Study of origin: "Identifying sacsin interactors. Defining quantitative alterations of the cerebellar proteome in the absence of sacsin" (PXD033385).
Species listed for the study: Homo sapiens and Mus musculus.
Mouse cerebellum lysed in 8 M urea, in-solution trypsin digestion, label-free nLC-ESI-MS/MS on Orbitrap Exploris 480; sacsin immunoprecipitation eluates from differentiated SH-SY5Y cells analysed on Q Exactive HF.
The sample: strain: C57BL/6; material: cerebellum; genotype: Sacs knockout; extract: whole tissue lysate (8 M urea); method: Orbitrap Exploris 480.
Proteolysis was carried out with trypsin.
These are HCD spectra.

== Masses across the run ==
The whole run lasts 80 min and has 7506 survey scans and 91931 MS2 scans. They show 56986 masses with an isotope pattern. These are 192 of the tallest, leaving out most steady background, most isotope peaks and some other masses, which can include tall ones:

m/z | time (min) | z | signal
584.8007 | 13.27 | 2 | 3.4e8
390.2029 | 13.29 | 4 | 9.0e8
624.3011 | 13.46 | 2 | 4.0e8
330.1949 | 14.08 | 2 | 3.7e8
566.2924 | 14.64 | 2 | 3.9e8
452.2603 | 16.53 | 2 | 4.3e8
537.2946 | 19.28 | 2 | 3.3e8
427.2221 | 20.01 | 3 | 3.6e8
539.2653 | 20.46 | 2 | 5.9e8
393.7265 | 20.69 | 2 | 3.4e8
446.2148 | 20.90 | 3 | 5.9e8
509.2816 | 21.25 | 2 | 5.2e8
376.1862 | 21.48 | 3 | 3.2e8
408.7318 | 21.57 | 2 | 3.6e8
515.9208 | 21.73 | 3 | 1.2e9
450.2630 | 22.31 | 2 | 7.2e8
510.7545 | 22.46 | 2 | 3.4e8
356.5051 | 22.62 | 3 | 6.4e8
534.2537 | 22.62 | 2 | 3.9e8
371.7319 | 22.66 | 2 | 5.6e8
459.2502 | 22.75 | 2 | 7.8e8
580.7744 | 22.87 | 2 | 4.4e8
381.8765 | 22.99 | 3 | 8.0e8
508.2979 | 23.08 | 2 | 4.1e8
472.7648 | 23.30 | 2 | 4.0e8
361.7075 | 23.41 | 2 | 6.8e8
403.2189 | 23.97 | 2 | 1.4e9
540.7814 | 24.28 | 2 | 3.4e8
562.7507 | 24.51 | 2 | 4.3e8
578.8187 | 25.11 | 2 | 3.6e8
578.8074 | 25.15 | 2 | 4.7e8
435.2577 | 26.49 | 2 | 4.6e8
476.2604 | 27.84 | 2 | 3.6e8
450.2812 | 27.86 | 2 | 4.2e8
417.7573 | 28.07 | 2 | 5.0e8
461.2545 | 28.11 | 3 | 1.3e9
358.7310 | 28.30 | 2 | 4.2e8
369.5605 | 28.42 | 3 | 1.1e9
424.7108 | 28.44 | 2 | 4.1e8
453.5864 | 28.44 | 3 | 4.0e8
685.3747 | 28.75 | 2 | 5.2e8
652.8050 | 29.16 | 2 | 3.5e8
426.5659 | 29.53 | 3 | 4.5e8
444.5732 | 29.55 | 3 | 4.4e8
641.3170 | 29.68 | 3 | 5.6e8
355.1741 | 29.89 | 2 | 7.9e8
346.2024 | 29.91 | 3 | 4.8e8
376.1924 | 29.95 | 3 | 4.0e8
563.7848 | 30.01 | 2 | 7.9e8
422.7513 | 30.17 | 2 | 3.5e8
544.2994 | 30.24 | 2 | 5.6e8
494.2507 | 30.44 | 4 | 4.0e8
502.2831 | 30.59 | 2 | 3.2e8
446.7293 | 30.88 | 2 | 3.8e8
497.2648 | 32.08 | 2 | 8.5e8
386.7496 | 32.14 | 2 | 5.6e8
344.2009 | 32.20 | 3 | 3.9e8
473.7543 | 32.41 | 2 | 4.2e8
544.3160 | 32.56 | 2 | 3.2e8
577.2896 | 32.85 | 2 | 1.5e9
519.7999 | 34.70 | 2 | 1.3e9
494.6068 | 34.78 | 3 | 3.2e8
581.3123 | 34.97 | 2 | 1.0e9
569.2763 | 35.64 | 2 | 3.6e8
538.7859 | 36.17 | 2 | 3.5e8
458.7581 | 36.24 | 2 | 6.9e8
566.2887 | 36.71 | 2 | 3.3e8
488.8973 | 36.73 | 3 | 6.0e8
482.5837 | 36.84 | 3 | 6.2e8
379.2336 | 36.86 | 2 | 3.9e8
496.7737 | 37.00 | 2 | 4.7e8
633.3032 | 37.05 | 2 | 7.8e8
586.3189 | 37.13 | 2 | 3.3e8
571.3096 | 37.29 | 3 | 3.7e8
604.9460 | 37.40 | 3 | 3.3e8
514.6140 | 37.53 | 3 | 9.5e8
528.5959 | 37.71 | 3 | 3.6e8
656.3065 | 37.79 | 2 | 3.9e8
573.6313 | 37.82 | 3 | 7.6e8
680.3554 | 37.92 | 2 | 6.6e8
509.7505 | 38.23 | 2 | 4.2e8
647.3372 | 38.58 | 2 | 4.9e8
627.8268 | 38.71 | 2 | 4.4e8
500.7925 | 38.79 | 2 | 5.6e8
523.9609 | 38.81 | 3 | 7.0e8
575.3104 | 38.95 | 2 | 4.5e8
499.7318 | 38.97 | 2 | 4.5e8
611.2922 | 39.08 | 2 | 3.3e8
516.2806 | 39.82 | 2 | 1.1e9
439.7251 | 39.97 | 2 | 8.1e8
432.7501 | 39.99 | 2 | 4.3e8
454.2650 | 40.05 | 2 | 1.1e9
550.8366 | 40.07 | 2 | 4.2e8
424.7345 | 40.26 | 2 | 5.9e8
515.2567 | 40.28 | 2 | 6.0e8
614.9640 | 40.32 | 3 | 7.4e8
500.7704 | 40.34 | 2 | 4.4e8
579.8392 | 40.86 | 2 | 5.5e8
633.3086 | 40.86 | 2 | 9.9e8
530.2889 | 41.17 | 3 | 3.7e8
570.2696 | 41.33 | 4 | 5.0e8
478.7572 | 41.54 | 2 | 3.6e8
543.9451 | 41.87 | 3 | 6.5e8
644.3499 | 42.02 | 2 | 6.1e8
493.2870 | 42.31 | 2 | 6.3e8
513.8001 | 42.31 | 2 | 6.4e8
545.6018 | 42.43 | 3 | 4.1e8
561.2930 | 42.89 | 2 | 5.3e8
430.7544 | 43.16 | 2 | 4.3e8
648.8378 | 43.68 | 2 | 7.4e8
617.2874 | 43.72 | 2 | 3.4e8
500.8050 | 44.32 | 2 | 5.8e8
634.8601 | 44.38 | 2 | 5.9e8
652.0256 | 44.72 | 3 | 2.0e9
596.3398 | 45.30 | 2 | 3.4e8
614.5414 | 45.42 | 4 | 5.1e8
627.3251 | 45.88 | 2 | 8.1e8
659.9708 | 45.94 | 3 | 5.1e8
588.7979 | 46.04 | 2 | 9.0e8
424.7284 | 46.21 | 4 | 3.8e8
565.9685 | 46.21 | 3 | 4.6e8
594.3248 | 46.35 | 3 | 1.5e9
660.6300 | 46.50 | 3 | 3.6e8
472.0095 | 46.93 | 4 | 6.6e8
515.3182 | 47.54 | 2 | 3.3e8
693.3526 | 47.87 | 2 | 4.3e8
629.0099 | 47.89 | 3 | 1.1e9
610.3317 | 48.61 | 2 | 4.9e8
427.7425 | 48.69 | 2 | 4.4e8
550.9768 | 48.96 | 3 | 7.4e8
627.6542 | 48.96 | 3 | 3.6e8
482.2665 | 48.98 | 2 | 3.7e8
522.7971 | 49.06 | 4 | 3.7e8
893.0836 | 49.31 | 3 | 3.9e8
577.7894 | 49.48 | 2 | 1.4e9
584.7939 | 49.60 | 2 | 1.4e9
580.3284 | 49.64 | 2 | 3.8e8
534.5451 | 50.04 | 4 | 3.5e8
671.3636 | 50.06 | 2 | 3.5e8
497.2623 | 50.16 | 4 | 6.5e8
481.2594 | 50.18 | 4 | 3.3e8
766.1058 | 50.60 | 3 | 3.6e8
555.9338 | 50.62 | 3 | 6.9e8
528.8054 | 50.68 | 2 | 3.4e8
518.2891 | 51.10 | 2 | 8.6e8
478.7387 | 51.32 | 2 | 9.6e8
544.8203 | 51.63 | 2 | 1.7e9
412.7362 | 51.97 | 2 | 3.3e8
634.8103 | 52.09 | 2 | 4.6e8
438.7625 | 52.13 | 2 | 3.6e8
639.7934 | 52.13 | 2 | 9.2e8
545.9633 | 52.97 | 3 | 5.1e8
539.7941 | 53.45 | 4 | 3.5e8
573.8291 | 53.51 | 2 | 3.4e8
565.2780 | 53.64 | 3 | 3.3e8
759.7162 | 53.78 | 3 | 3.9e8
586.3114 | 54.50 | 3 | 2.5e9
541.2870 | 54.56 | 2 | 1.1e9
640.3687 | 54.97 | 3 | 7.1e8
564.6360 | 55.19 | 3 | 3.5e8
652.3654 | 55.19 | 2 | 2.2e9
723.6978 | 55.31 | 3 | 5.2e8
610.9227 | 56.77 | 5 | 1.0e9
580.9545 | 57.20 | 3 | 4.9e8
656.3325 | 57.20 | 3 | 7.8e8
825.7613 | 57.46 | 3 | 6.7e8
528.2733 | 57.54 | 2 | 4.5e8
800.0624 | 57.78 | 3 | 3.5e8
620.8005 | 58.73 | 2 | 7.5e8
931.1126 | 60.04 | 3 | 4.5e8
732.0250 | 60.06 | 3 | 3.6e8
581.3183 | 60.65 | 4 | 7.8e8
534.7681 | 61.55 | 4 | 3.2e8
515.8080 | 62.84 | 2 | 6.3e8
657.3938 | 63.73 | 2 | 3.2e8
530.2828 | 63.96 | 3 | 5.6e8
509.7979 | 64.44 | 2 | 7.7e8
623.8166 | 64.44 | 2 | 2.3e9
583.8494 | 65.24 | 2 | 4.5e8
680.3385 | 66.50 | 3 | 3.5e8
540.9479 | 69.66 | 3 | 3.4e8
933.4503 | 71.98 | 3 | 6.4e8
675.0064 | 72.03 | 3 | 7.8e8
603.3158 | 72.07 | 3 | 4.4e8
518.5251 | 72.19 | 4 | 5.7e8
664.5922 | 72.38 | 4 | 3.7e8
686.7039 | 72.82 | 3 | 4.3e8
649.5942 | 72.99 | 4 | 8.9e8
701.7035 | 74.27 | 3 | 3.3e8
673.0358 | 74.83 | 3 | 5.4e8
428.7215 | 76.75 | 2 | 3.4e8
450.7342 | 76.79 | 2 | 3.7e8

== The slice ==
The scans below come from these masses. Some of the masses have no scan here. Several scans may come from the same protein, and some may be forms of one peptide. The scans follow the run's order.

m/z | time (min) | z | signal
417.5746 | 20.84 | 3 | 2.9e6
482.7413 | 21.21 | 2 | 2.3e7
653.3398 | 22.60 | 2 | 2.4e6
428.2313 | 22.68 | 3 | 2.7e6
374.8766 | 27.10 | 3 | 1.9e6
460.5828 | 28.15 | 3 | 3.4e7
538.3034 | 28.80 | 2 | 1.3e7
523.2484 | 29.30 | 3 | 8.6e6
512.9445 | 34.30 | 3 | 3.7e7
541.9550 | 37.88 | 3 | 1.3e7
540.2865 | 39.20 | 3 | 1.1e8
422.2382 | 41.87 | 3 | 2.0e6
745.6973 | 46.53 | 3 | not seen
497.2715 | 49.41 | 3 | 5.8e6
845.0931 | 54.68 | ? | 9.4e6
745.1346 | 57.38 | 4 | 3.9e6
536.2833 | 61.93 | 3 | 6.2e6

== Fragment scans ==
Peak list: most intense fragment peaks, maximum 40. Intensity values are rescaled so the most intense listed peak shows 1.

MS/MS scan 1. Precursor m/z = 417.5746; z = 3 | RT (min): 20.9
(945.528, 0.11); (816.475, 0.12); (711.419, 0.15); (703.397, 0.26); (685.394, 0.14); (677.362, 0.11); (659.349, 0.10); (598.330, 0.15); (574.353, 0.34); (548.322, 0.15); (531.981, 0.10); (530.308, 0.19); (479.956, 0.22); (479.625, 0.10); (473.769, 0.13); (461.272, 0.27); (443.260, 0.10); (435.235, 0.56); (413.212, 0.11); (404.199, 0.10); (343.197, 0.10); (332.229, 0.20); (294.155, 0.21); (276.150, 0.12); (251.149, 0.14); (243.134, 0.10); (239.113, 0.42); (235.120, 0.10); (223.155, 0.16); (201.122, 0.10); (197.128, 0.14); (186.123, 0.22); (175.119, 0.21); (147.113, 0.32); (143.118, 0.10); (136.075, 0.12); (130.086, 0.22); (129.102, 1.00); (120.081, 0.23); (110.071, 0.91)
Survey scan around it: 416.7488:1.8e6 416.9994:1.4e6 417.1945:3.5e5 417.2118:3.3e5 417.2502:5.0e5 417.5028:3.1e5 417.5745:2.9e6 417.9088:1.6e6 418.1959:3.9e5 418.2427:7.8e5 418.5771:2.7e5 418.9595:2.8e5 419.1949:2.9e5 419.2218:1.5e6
Candidate sequences:
- HTPVLELEGKK | 99%
Labelled peaks: 147.113 y1 +K | 332.229 y3 +GK | 461.272 y4 +E | 574.353 y5 +L | 703.397 y6 +E | 816.475 y7 +L | 239.113 b2 +HT | 435.235 b4 +PV | 548.322 b5 +L | 677.362 b6 +E | 129.102 y1-H2O | 130.086 y1-NH3 | 443.260 y4-H2O | 685.394 y6-H2O | 343.197 y6-H2O++ | 530.308 b5-H2O | 659.349 b6-H2O | 186.123 internal GK | 197.128 internal PV | 243.134 internal LE | 110.071 imm H
Further peaks fit a co-eluting peptide: AGVHIKLPHLGKHEK [z=4] - 413.212 y3 | 598.330 y5 | 711.419 y6 | 945.528 y8

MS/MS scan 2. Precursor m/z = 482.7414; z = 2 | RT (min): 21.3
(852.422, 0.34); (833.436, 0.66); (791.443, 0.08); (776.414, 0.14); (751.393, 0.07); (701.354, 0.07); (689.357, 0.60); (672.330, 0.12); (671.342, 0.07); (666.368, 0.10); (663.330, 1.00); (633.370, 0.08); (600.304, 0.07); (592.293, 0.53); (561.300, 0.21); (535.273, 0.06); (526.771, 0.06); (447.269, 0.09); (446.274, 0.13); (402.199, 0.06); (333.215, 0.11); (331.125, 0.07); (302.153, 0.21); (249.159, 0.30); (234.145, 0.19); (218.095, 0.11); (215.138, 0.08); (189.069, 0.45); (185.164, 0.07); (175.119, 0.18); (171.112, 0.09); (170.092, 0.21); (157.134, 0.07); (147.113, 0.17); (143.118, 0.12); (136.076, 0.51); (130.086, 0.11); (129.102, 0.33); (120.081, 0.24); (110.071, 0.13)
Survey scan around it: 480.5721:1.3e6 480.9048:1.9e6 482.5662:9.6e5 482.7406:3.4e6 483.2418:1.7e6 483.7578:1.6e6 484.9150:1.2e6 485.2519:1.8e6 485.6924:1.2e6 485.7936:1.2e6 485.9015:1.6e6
Candidate sequences:
- MGIAGSDVSK | 99%
Labelled peaks: 147.113 y1 +K | 234.145 y2 +S | 333.215 y3 +V | 535.273 y5 +SD | 592.293 y6 +G | 663.330 y7 +A | 776.414 y8 +I | 833.436 y9 +G | 189.069 b2 +MG | 302.153 b3 +I | 129.102 y1-H2O | 130.086 y1-NH3 | 143.118 internal GI-CO | 171.112 internal GI | 331.125 internal AGSD

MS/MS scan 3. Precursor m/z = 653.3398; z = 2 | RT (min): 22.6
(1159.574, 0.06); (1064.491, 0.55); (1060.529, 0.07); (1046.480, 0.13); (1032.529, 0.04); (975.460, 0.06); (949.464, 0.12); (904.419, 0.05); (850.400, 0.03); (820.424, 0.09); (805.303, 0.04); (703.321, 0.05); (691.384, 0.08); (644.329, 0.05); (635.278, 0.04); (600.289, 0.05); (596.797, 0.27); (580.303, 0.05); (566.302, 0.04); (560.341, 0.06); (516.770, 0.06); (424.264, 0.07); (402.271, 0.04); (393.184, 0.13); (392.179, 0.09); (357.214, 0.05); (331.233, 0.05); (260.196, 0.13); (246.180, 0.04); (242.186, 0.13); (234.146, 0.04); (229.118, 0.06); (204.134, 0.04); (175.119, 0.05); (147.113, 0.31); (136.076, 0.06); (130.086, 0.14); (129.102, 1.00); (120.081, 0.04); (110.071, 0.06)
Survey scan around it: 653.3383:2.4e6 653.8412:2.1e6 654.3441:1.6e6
Candidate sequences:
- LKDEEMSAAAIK | 99%
Labelled peaks: 147.113 y1 +K | 260.196 y2 +I | 331.233 y3 +A | 402.271 y4 +A | 560.341 y6 +SA | 691.384 y7 +M | 820.424 y8 +E | 949.464 y9 +E | 1064.491 y10 +D | 596.797 y11++ +K | 242.186 b2 +LK | 357.214 b3 +D | 1046.480 b10 | 1159.574 b11 +I | 129.102 y1-H2O | 130.086 y1-NH3 | 644.329 p-H2O++

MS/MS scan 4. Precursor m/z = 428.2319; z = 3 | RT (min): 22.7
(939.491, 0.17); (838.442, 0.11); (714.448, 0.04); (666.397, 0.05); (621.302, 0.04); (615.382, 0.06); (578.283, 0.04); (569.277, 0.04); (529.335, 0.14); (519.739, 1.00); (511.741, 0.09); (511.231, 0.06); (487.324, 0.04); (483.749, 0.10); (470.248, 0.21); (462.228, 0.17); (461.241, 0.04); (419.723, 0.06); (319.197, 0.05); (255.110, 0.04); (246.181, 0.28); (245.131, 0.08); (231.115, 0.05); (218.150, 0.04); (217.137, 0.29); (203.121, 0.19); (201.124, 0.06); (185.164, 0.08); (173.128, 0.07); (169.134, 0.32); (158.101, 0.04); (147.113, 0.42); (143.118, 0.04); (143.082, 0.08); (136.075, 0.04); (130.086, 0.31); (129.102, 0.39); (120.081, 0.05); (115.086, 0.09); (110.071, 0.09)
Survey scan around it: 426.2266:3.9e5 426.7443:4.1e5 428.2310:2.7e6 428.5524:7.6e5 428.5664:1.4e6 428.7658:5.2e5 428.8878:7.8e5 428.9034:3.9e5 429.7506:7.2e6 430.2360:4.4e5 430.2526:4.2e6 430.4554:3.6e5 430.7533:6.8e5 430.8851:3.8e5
Candidate sequences:
- IMVTGDHPITAK | 99%
Labelled peaks: 147.113 y1 +K | 218.150 y2 +A | 319.197 y3 +T | 529.335 y5 +PI | 666.397 y6 +H | 838.442 y8 +GD | 419.723 y8++ | 939.491 y9 +T | 470.248 y9++ | 245.131 b2 +IM | 129.102 y1-H2O | 130.086 y1-NH3 | 201.124 y2-NH3 | 461.241 y9-H2O++ | 217.137 a2 | 110.071 imm H

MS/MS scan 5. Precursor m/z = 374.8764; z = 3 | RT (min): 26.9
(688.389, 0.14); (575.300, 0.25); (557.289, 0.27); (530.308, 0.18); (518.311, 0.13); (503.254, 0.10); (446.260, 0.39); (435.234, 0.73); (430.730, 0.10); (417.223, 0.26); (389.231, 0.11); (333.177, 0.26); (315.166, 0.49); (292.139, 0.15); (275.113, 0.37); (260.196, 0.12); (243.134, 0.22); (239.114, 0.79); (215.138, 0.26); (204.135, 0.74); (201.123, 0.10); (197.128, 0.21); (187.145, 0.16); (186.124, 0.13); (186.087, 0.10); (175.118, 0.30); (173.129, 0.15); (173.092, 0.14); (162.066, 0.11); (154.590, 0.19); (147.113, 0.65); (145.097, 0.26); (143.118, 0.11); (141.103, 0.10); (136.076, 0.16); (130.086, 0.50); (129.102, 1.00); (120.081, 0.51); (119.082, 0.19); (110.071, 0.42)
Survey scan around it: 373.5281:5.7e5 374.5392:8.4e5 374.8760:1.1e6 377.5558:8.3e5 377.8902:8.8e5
Compared with scan 1, this peptide measures about 128.09 Da lighter. Shared peaks include scan 1's b2, b4 and y1. Moved by the same mass: that scan's y3 to 204.135 (y2 here), y4 to 333.177 (y3 here), y5 to 446.260 (y4 here), y6 to 575.300 (y5 here), y7 to 688.389 (y6 here).
Candidate sequences:
- HTPVLELEGK | 99%
Labelled peaks: 147.113 y1 +K | 204.135 y2 +G | 333.177 y3 +E | 446.260 y4 +L | 575.300 y5 +E | 688.389 y6 +L | 239.114 b2 +HT | 435.234 b4 +PV | 129.102 y1-H2O | 130.086 y1-NH3 | 186.124 y2-H2O | 315.166 y3-H2O | 557.289 y5-H2O | 417.223 b4-H2O | 530.308 b5-H2O | 197.128 internal PV | 215.138 internal LE-CO | 243.134 internal LE | 110.071 imm H

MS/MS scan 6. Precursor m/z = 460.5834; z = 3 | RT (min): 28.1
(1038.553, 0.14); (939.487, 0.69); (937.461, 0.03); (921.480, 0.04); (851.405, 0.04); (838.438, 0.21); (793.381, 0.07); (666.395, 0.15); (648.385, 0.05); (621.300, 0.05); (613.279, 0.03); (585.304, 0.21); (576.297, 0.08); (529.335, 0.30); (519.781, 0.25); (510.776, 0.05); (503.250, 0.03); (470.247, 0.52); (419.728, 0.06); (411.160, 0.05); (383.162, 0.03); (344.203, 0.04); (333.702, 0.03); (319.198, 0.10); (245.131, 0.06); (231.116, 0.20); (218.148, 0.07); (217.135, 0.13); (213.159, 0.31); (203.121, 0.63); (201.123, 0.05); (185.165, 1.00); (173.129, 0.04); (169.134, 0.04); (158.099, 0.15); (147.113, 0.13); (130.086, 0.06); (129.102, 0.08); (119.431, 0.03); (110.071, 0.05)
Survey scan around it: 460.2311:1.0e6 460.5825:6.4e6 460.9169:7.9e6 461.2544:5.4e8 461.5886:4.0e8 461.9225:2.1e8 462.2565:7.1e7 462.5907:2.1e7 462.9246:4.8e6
Candidate sequences: not identified

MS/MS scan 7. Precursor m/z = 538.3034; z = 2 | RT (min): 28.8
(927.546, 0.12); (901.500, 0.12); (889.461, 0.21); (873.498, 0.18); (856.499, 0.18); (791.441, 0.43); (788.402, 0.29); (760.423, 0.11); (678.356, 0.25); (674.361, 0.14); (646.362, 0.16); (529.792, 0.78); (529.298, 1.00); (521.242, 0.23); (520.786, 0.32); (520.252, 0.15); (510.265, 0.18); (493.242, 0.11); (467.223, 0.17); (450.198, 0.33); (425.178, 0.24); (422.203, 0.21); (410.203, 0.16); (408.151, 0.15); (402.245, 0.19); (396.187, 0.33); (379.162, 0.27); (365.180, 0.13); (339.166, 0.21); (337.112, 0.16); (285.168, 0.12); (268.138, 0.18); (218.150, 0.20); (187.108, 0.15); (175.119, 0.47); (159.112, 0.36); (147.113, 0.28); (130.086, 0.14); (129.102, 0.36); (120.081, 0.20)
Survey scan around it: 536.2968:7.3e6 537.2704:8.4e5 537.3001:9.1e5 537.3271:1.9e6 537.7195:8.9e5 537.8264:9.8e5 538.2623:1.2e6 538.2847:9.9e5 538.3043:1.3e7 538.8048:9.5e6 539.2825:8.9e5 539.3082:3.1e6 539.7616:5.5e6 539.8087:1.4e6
Candidate sequences:
- QRLFENLR | 99%
Labelled peaks: 175.119 y1 +R | 402.245 y3 +NL | 678.356 y5 +FE | 791.441 y6 +L | 285.168 b2 +QR | 674.361 b5 +LFE | 788.402 b6 +N | 268.138 b2-NH3 | 646.362 a5 | 529.298 p-H2O++ | 529.792 p-NH3++ | 120.081 imm F

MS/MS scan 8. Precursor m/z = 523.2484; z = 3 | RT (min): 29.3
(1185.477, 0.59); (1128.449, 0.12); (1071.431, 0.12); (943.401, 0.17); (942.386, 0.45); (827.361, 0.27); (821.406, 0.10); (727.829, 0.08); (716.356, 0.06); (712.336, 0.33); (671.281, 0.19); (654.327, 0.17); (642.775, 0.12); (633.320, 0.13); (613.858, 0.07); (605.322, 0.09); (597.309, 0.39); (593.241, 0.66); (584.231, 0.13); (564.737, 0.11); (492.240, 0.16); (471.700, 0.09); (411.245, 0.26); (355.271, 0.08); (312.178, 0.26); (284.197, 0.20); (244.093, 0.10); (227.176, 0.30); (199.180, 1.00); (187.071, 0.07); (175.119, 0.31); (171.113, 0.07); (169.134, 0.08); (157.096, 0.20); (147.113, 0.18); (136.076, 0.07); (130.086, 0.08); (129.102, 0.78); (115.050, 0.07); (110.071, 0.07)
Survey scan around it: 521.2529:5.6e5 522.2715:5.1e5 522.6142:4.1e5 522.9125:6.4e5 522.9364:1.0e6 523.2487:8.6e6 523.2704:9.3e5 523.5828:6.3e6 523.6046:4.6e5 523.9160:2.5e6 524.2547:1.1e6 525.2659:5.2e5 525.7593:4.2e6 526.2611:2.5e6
Candidate sequences:
- ILGVGGEDDDGEVHR | 99%
Labelled peaks: 175.119 y1 +R | 312.178 y2 +H | 411.245 y3 +V | 597.309 y5 +GE | 712.336 y6 +D | 827.361 y7 +D | 942.386 y8 +D | 471.700 y8++ | 1071.431 y9 +E | 1128.449 y10 +G | 564.737 y10++ | 1185.477 y11 +G | 593.241 y11++ | 642.775 y12++ +V | 671.281 y13++ +G | 727.829 y14++ +L | 227.176 b2 +IL | 284.197 b3 +G | 584.231 y11-H2O++ | 199.180 a2 | 115.050 internal GG | 129.102 internal GV-CO | 157.096 internal GV | 171.113 internal LG | 187.071 internal GE | 244.093 internal GGE | 110.071 imm H

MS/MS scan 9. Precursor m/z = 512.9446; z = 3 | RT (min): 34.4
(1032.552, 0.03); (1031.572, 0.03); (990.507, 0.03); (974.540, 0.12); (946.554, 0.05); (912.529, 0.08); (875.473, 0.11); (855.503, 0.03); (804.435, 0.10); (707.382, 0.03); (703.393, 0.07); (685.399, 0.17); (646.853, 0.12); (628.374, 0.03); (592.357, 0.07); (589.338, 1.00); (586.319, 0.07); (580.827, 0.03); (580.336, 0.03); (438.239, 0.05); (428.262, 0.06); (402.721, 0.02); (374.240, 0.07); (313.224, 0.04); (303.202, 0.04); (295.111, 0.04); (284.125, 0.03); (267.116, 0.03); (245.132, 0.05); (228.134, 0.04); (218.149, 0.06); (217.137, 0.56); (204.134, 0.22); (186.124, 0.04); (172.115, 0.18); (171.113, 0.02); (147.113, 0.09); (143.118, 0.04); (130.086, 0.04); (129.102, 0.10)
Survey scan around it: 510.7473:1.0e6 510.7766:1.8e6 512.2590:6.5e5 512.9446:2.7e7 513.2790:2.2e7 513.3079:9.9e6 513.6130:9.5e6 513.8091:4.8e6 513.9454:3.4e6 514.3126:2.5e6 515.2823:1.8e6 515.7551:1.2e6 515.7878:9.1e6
Candidate sequences:
- MIDPPRAAVPDAVGK | 99%
Labelled peaks: 147.113 y1 +K | 204.134 y2 +G | 303.202 y3 +V | 374.240 y4 +A | 586.319 y6 +PD | 589.338 y12++ | 646.853 y13++ +D | 703.393 y14++ +I | 245.132 b2 +MI | 129.102 y1-H2O | 130.086 y1-NH3 | 186.124 y2-H2O | 580.336 y12-H2O++ | 580.827 y12-NH3++ | 217.137 a2 | 143.118 internal AV-CO | 171.113 internal AV | 228.134 internal AVG | 284.125 internal PDA | 592.357 internal PPRAAV

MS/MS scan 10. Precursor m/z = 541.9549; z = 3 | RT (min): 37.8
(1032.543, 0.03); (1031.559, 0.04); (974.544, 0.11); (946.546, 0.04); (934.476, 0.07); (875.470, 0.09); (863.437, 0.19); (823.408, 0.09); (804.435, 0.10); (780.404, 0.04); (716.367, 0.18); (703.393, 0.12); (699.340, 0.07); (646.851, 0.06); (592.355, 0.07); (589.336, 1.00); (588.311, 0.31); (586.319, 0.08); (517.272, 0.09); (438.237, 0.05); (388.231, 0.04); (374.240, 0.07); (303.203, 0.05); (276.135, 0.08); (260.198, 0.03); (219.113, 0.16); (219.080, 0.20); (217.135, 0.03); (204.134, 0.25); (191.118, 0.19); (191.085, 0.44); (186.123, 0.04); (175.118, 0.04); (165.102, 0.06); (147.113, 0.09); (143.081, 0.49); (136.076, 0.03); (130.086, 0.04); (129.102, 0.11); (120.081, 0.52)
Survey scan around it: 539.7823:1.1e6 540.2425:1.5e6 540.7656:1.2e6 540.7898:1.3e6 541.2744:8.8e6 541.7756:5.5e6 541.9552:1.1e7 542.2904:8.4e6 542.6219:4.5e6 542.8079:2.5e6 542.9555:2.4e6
Against scan 9, the neutral mass is about 87.03 Da heavier. Recurring here: that scan's y1, y2, y3, y4, y6, y12++, y13++ and y14++.
Candidate sequences:
- SMIDPPRAAVPDAVGK | 99%
Labelled peaks: 147.113 y1 +K | 204.134 y2 +G | 303.203 y3 +V | 374.240 y4 +A | 586.319 y6 +PD | 589.336 y12++ | 646.851 y13++ +D | 703.393 y14++ +I | 219.080 b2 +SM | 129.102 y1-H2O | 130.086 y1-NH3 | 186.123 y2-H2O | 191.085 a2 | 143.081 internal AA | 592.355 internal PPRAAV

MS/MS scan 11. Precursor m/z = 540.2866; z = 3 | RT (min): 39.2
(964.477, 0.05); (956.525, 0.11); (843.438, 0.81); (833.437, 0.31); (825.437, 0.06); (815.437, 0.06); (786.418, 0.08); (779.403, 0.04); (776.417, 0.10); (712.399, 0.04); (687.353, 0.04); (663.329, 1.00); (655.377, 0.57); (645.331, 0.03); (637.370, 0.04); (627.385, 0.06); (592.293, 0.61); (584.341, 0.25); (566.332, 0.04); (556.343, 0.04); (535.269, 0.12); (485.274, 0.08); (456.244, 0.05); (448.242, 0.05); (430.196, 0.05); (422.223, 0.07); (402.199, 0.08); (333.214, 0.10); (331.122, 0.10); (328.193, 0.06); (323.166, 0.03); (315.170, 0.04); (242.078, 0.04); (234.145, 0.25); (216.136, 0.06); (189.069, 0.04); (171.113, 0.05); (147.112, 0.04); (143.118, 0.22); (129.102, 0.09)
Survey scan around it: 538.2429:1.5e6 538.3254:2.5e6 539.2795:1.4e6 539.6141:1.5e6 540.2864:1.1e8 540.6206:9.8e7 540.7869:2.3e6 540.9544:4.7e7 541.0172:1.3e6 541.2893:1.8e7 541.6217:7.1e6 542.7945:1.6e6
Against scan 2, this peptide measures about 654.37 Da heavier. Recurring here: scan 2's y1, y2, y3, y5, y6, y7, y8 and y9. Moved by the same mass: that scan's b2 to 843.438 (b9 here), b3 to 956.525 (b10 here).
Candidate sequences:
- KADIGVAMGIAGSDVSK | 99%
Labelled peaks: 147.112 y1 +K | 234.145 y2 +S | 333.214 y3 +V | 448.242 y4 +D | 535.269 y5 +S | 592.293 y6 +G | 663.329 y7 +A | 776.417 y8 +I | 833.437 y9 +G | 964.477 y10 +M | 315.170 b3 +KAD | 485.274 b5 +IG | 584.341 b6 +V | 655.377 b7 +A | 328.193 b7++ | 786.418 b8 +M | 843.438 b9 +G | 422.223 b9++ | 956.525 b10 +I | 129.102 y1-H2O | 216.136 y2-H2O | 323.166 y7-H2O++ | 566.332 b6-H2O | 637.370 b7-H2O | 825.437 b9-H2O | 556.343 a6 | 627.385 a7 | 143.118 internal IG-CO | 171.113 internal IG | 189.069 internal MG | 331.122 internal AGSD

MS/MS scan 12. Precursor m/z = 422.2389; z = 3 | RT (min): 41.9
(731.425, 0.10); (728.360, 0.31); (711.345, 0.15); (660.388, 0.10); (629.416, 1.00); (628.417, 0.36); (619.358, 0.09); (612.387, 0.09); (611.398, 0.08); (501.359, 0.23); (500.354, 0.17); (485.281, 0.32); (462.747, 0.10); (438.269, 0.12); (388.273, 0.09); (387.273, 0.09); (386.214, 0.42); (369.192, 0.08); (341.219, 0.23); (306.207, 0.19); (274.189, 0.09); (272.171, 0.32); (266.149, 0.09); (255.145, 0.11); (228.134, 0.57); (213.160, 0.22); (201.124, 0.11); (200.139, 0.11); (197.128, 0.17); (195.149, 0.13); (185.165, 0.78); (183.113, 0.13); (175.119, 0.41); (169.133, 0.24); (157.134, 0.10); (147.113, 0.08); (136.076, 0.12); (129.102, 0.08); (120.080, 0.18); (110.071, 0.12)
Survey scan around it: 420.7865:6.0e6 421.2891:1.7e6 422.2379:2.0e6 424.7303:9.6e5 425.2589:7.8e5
Candidate sequences:
- LNIPVS[+27.9949]QVNPR | 85%
Labelled peaks: 175.119 y1 +R | 272.171 y2 +P | 386.214 y3 +N | 485.281 y4 +V | 728.360 y6 +S[+27.9949]Q | 462.747 y8++ +PV | 228.134 b2 +LN | 341.219 b3 +I | 438.269 b4 +P | 255.145 y2-NH3 | 711.345 y6-NH3 | 200.139 a2

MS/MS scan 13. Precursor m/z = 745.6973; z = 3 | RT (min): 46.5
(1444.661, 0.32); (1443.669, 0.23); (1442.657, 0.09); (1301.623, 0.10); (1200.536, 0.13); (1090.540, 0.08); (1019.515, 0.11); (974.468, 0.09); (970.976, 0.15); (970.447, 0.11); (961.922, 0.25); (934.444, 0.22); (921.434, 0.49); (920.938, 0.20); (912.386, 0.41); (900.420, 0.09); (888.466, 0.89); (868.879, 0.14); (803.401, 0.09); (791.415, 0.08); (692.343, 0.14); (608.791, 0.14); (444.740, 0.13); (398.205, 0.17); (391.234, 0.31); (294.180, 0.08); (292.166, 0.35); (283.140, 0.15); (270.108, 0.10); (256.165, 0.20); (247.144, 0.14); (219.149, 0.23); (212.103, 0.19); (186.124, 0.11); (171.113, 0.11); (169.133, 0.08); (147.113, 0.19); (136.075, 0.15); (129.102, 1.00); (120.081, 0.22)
Candidate sequences:
- VFANKQDMPNAMPVSELTDK | 90%
Labelled peaks: 147.113 y1 +K | 692.343 y6 | 791.415 y7 +V | 888.466 y8 +P | 444.740 y8++ | 1019.515 y9 +M | 1090.540 y10 +A | 1301.623 y12 +PN | 247.144 b2 +VF | 803.401 b7 | 934.444 b8 +M | 608.791 b11++ +PNA | 1444.661 b13 +MP | 129.102 y1-H2O | 219.149 a2 | 283.140 internal PNA | 120.081 imm F

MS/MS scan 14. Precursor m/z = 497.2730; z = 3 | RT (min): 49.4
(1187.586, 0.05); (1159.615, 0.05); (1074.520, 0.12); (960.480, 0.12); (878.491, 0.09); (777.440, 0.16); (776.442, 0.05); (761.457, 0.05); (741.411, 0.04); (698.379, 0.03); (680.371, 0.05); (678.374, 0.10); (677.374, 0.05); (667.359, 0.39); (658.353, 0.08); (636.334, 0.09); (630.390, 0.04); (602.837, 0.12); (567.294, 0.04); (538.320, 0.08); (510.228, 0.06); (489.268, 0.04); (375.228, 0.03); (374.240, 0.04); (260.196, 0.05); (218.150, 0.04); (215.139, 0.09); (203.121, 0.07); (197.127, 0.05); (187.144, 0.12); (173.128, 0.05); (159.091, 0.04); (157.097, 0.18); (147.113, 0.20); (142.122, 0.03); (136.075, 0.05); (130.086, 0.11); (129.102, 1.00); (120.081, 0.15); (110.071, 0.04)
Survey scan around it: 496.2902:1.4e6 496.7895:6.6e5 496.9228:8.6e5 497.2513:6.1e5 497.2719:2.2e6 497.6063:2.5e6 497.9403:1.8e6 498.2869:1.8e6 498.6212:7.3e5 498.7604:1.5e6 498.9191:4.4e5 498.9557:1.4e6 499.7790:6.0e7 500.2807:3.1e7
Candidate sequences:
- GVEEGRLIFDNLK | 99%
Labelled peaks: 147.113 y1 +K | 260.196 y2 +L | 374.240 y3 +N | 489.268 y4 +D | 636.334 y5 +F | 538.320 y9++ | 602.837 y10++ +E | 667.359 y11++ +E | 157.097 b2 +GV | 130.086 y1-NH3 | 658.353 y11-H2O++ | 129.102 a2 | 120.081 imm F

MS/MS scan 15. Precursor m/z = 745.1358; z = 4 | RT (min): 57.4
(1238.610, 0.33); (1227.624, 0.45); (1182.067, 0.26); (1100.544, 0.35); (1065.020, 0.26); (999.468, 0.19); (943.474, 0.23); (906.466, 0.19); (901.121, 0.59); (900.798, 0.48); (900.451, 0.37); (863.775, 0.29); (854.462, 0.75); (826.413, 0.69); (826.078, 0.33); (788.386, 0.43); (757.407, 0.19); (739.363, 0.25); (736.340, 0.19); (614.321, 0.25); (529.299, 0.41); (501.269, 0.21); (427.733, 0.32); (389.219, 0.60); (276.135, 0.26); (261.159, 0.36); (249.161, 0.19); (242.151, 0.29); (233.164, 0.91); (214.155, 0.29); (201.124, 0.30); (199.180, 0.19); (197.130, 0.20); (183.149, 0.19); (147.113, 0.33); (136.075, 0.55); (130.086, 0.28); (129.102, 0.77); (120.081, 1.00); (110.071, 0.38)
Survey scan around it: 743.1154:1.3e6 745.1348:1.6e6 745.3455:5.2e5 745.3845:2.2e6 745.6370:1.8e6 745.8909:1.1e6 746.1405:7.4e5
Candidate sequences:
- IFQILYANEGESKKEPEFPVEPVGEK | 99%
Labelled peaks: 147.113 y1 +K | 529.299 y5 | 757.407 y7 +VE | 854.462 y8 +P | 427.733 y8++ | 501.269 y9++ +F | 1227.624 y11 +PE | 614.321 y11++ | 943.474 y17++ | 1065.020 y19++ +NE | 1100.544 y20++ +A | 1182.067 y21++ +Y | 788.386 y21+++ | 1238.610 y22++ +L | 826.078 y22+++ | 863.775 y23+++ +I | 906.466 y24+++ +Q | 261.159 b2 +IF | 389.219 b3 +Q | 129.102 y1-H2O | 130.086 y1-NH3 | 233.164 a2 | 197.130 internal PV | 214.155 internal QI-CO | 242.151 internal QI | 276.135 internal FQ | 120.081 imm F | 136.075 imm Y | 826.413 y22+++ M+1

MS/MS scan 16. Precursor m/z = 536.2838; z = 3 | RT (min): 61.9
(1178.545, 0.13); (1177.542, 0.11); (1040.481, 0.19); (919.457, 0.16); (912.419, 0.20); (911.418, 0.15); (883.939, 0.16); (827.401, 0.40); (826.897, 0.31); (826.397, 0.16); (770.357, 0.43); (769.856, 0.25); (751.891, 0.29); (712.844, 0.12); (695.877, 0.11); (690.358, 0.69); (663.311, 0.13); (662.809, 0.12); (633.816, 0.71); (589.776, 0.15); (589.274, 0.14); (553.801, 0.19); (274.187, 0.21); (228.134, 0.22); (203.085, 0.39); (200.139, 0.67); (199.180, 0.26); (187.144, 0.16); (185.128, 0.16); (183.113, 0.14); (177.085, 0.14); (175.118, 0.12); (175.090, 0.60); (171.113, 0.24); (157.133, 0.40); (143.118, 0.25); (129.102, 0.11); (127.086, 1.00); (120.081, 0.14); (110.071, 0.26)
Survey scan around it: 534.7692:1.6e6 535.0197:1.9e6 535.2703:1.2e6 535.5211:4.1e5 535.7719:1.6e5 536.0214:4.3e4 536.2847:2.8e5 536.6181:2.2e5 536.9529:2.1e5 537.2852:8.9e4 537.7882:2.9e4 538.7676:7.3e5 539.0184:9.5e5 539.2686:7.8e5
Candidate sequences:
- NLIC[+57.0215]AFLTDREVR | 90%
Labelled peaks: 175.118 y1 +R | 274.187 y2 +V | 553.801 y9++ | 633.816 y10++ +C[+57.0215] | 690.358 y11++ +I | 228.134 b2 +NL | 200.139 a2 | 120.081 imm F

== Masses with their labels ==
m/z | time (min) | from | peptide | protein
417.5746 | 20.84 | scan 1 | HTPVLELEGKK | Cap2
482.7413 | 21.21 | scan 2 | MGIAGSDVSK | Atp1a3 (or a close relative)
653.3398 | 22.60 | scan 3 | LKDEEMSAAAIK | Rock2
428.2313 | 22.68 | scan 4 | IMVTGDHPITAK | Atp1a3 (or a close relative)
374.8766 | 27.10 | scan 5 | HTPVLELEGK | Cap2
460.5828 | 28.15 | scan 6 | unlabelled | -
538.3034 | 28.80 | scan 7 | QRLFENLR | Hdac2 (or a close relative)
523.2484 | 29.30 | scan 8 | ILGVGGEDDDGEVHR | Trp53i11 (or a close relative)
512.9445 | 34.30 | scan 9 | MIDPPRAAVPDAVGK | Atp1a3 (or a close relative)
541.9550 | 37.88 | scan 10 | SMIDPPRAAVPDAVGK | Atp1a3 (or a close relative)
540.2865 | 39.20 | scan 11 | KADIGVAMGIAGSDVSK | Atp1a3 (or a close relative)
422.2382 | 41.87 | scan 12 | LNIPVS[+27.9949]QVNPR | Atp1a3 (or a close relative)
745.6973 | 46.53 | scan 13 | VFANKQDMPNAMPVSELTDK | Arf5
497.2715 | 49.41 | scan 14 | GVEEGRLIFDNLK | Atp1a3 (or a close relative)
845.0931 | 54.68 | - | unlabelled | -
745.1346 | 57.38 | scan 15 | IFQILYANEGESKKEPEFPVEPVGEK | Rock2
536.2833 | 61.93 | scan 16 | NLIC[+57.0215]AFLTDREVR | Rock2 (or a close relative)

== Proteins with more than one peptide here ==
- Scans 1 and 5: 2 peptides of Adenylyl cyclase-associated protein 2 (Cap2, Q9CYT6). These scans cover residues 320-330 of its 476 residues.
- Scans 2, 4, 9, 10, 11, 12 and 14: 7 peptides of Sodium/potassium-transporting ATPase subunit alpha-3 (Atp1a3, Q6PIC6). These scans cover residues 580-595, 604-615, 638-648, 717-733 and 751-763 of its 1013 residues. Each could also come from a close relative.
- Scans 3, 15 and 16: 3 peptides of Rho-associated protein kinase 2 (Rock2, P70336). These scans cover residues 327-339, 1006-1017 and 1227-1252 of its 1388 residues. 1 of the peptides could also come from a close relative.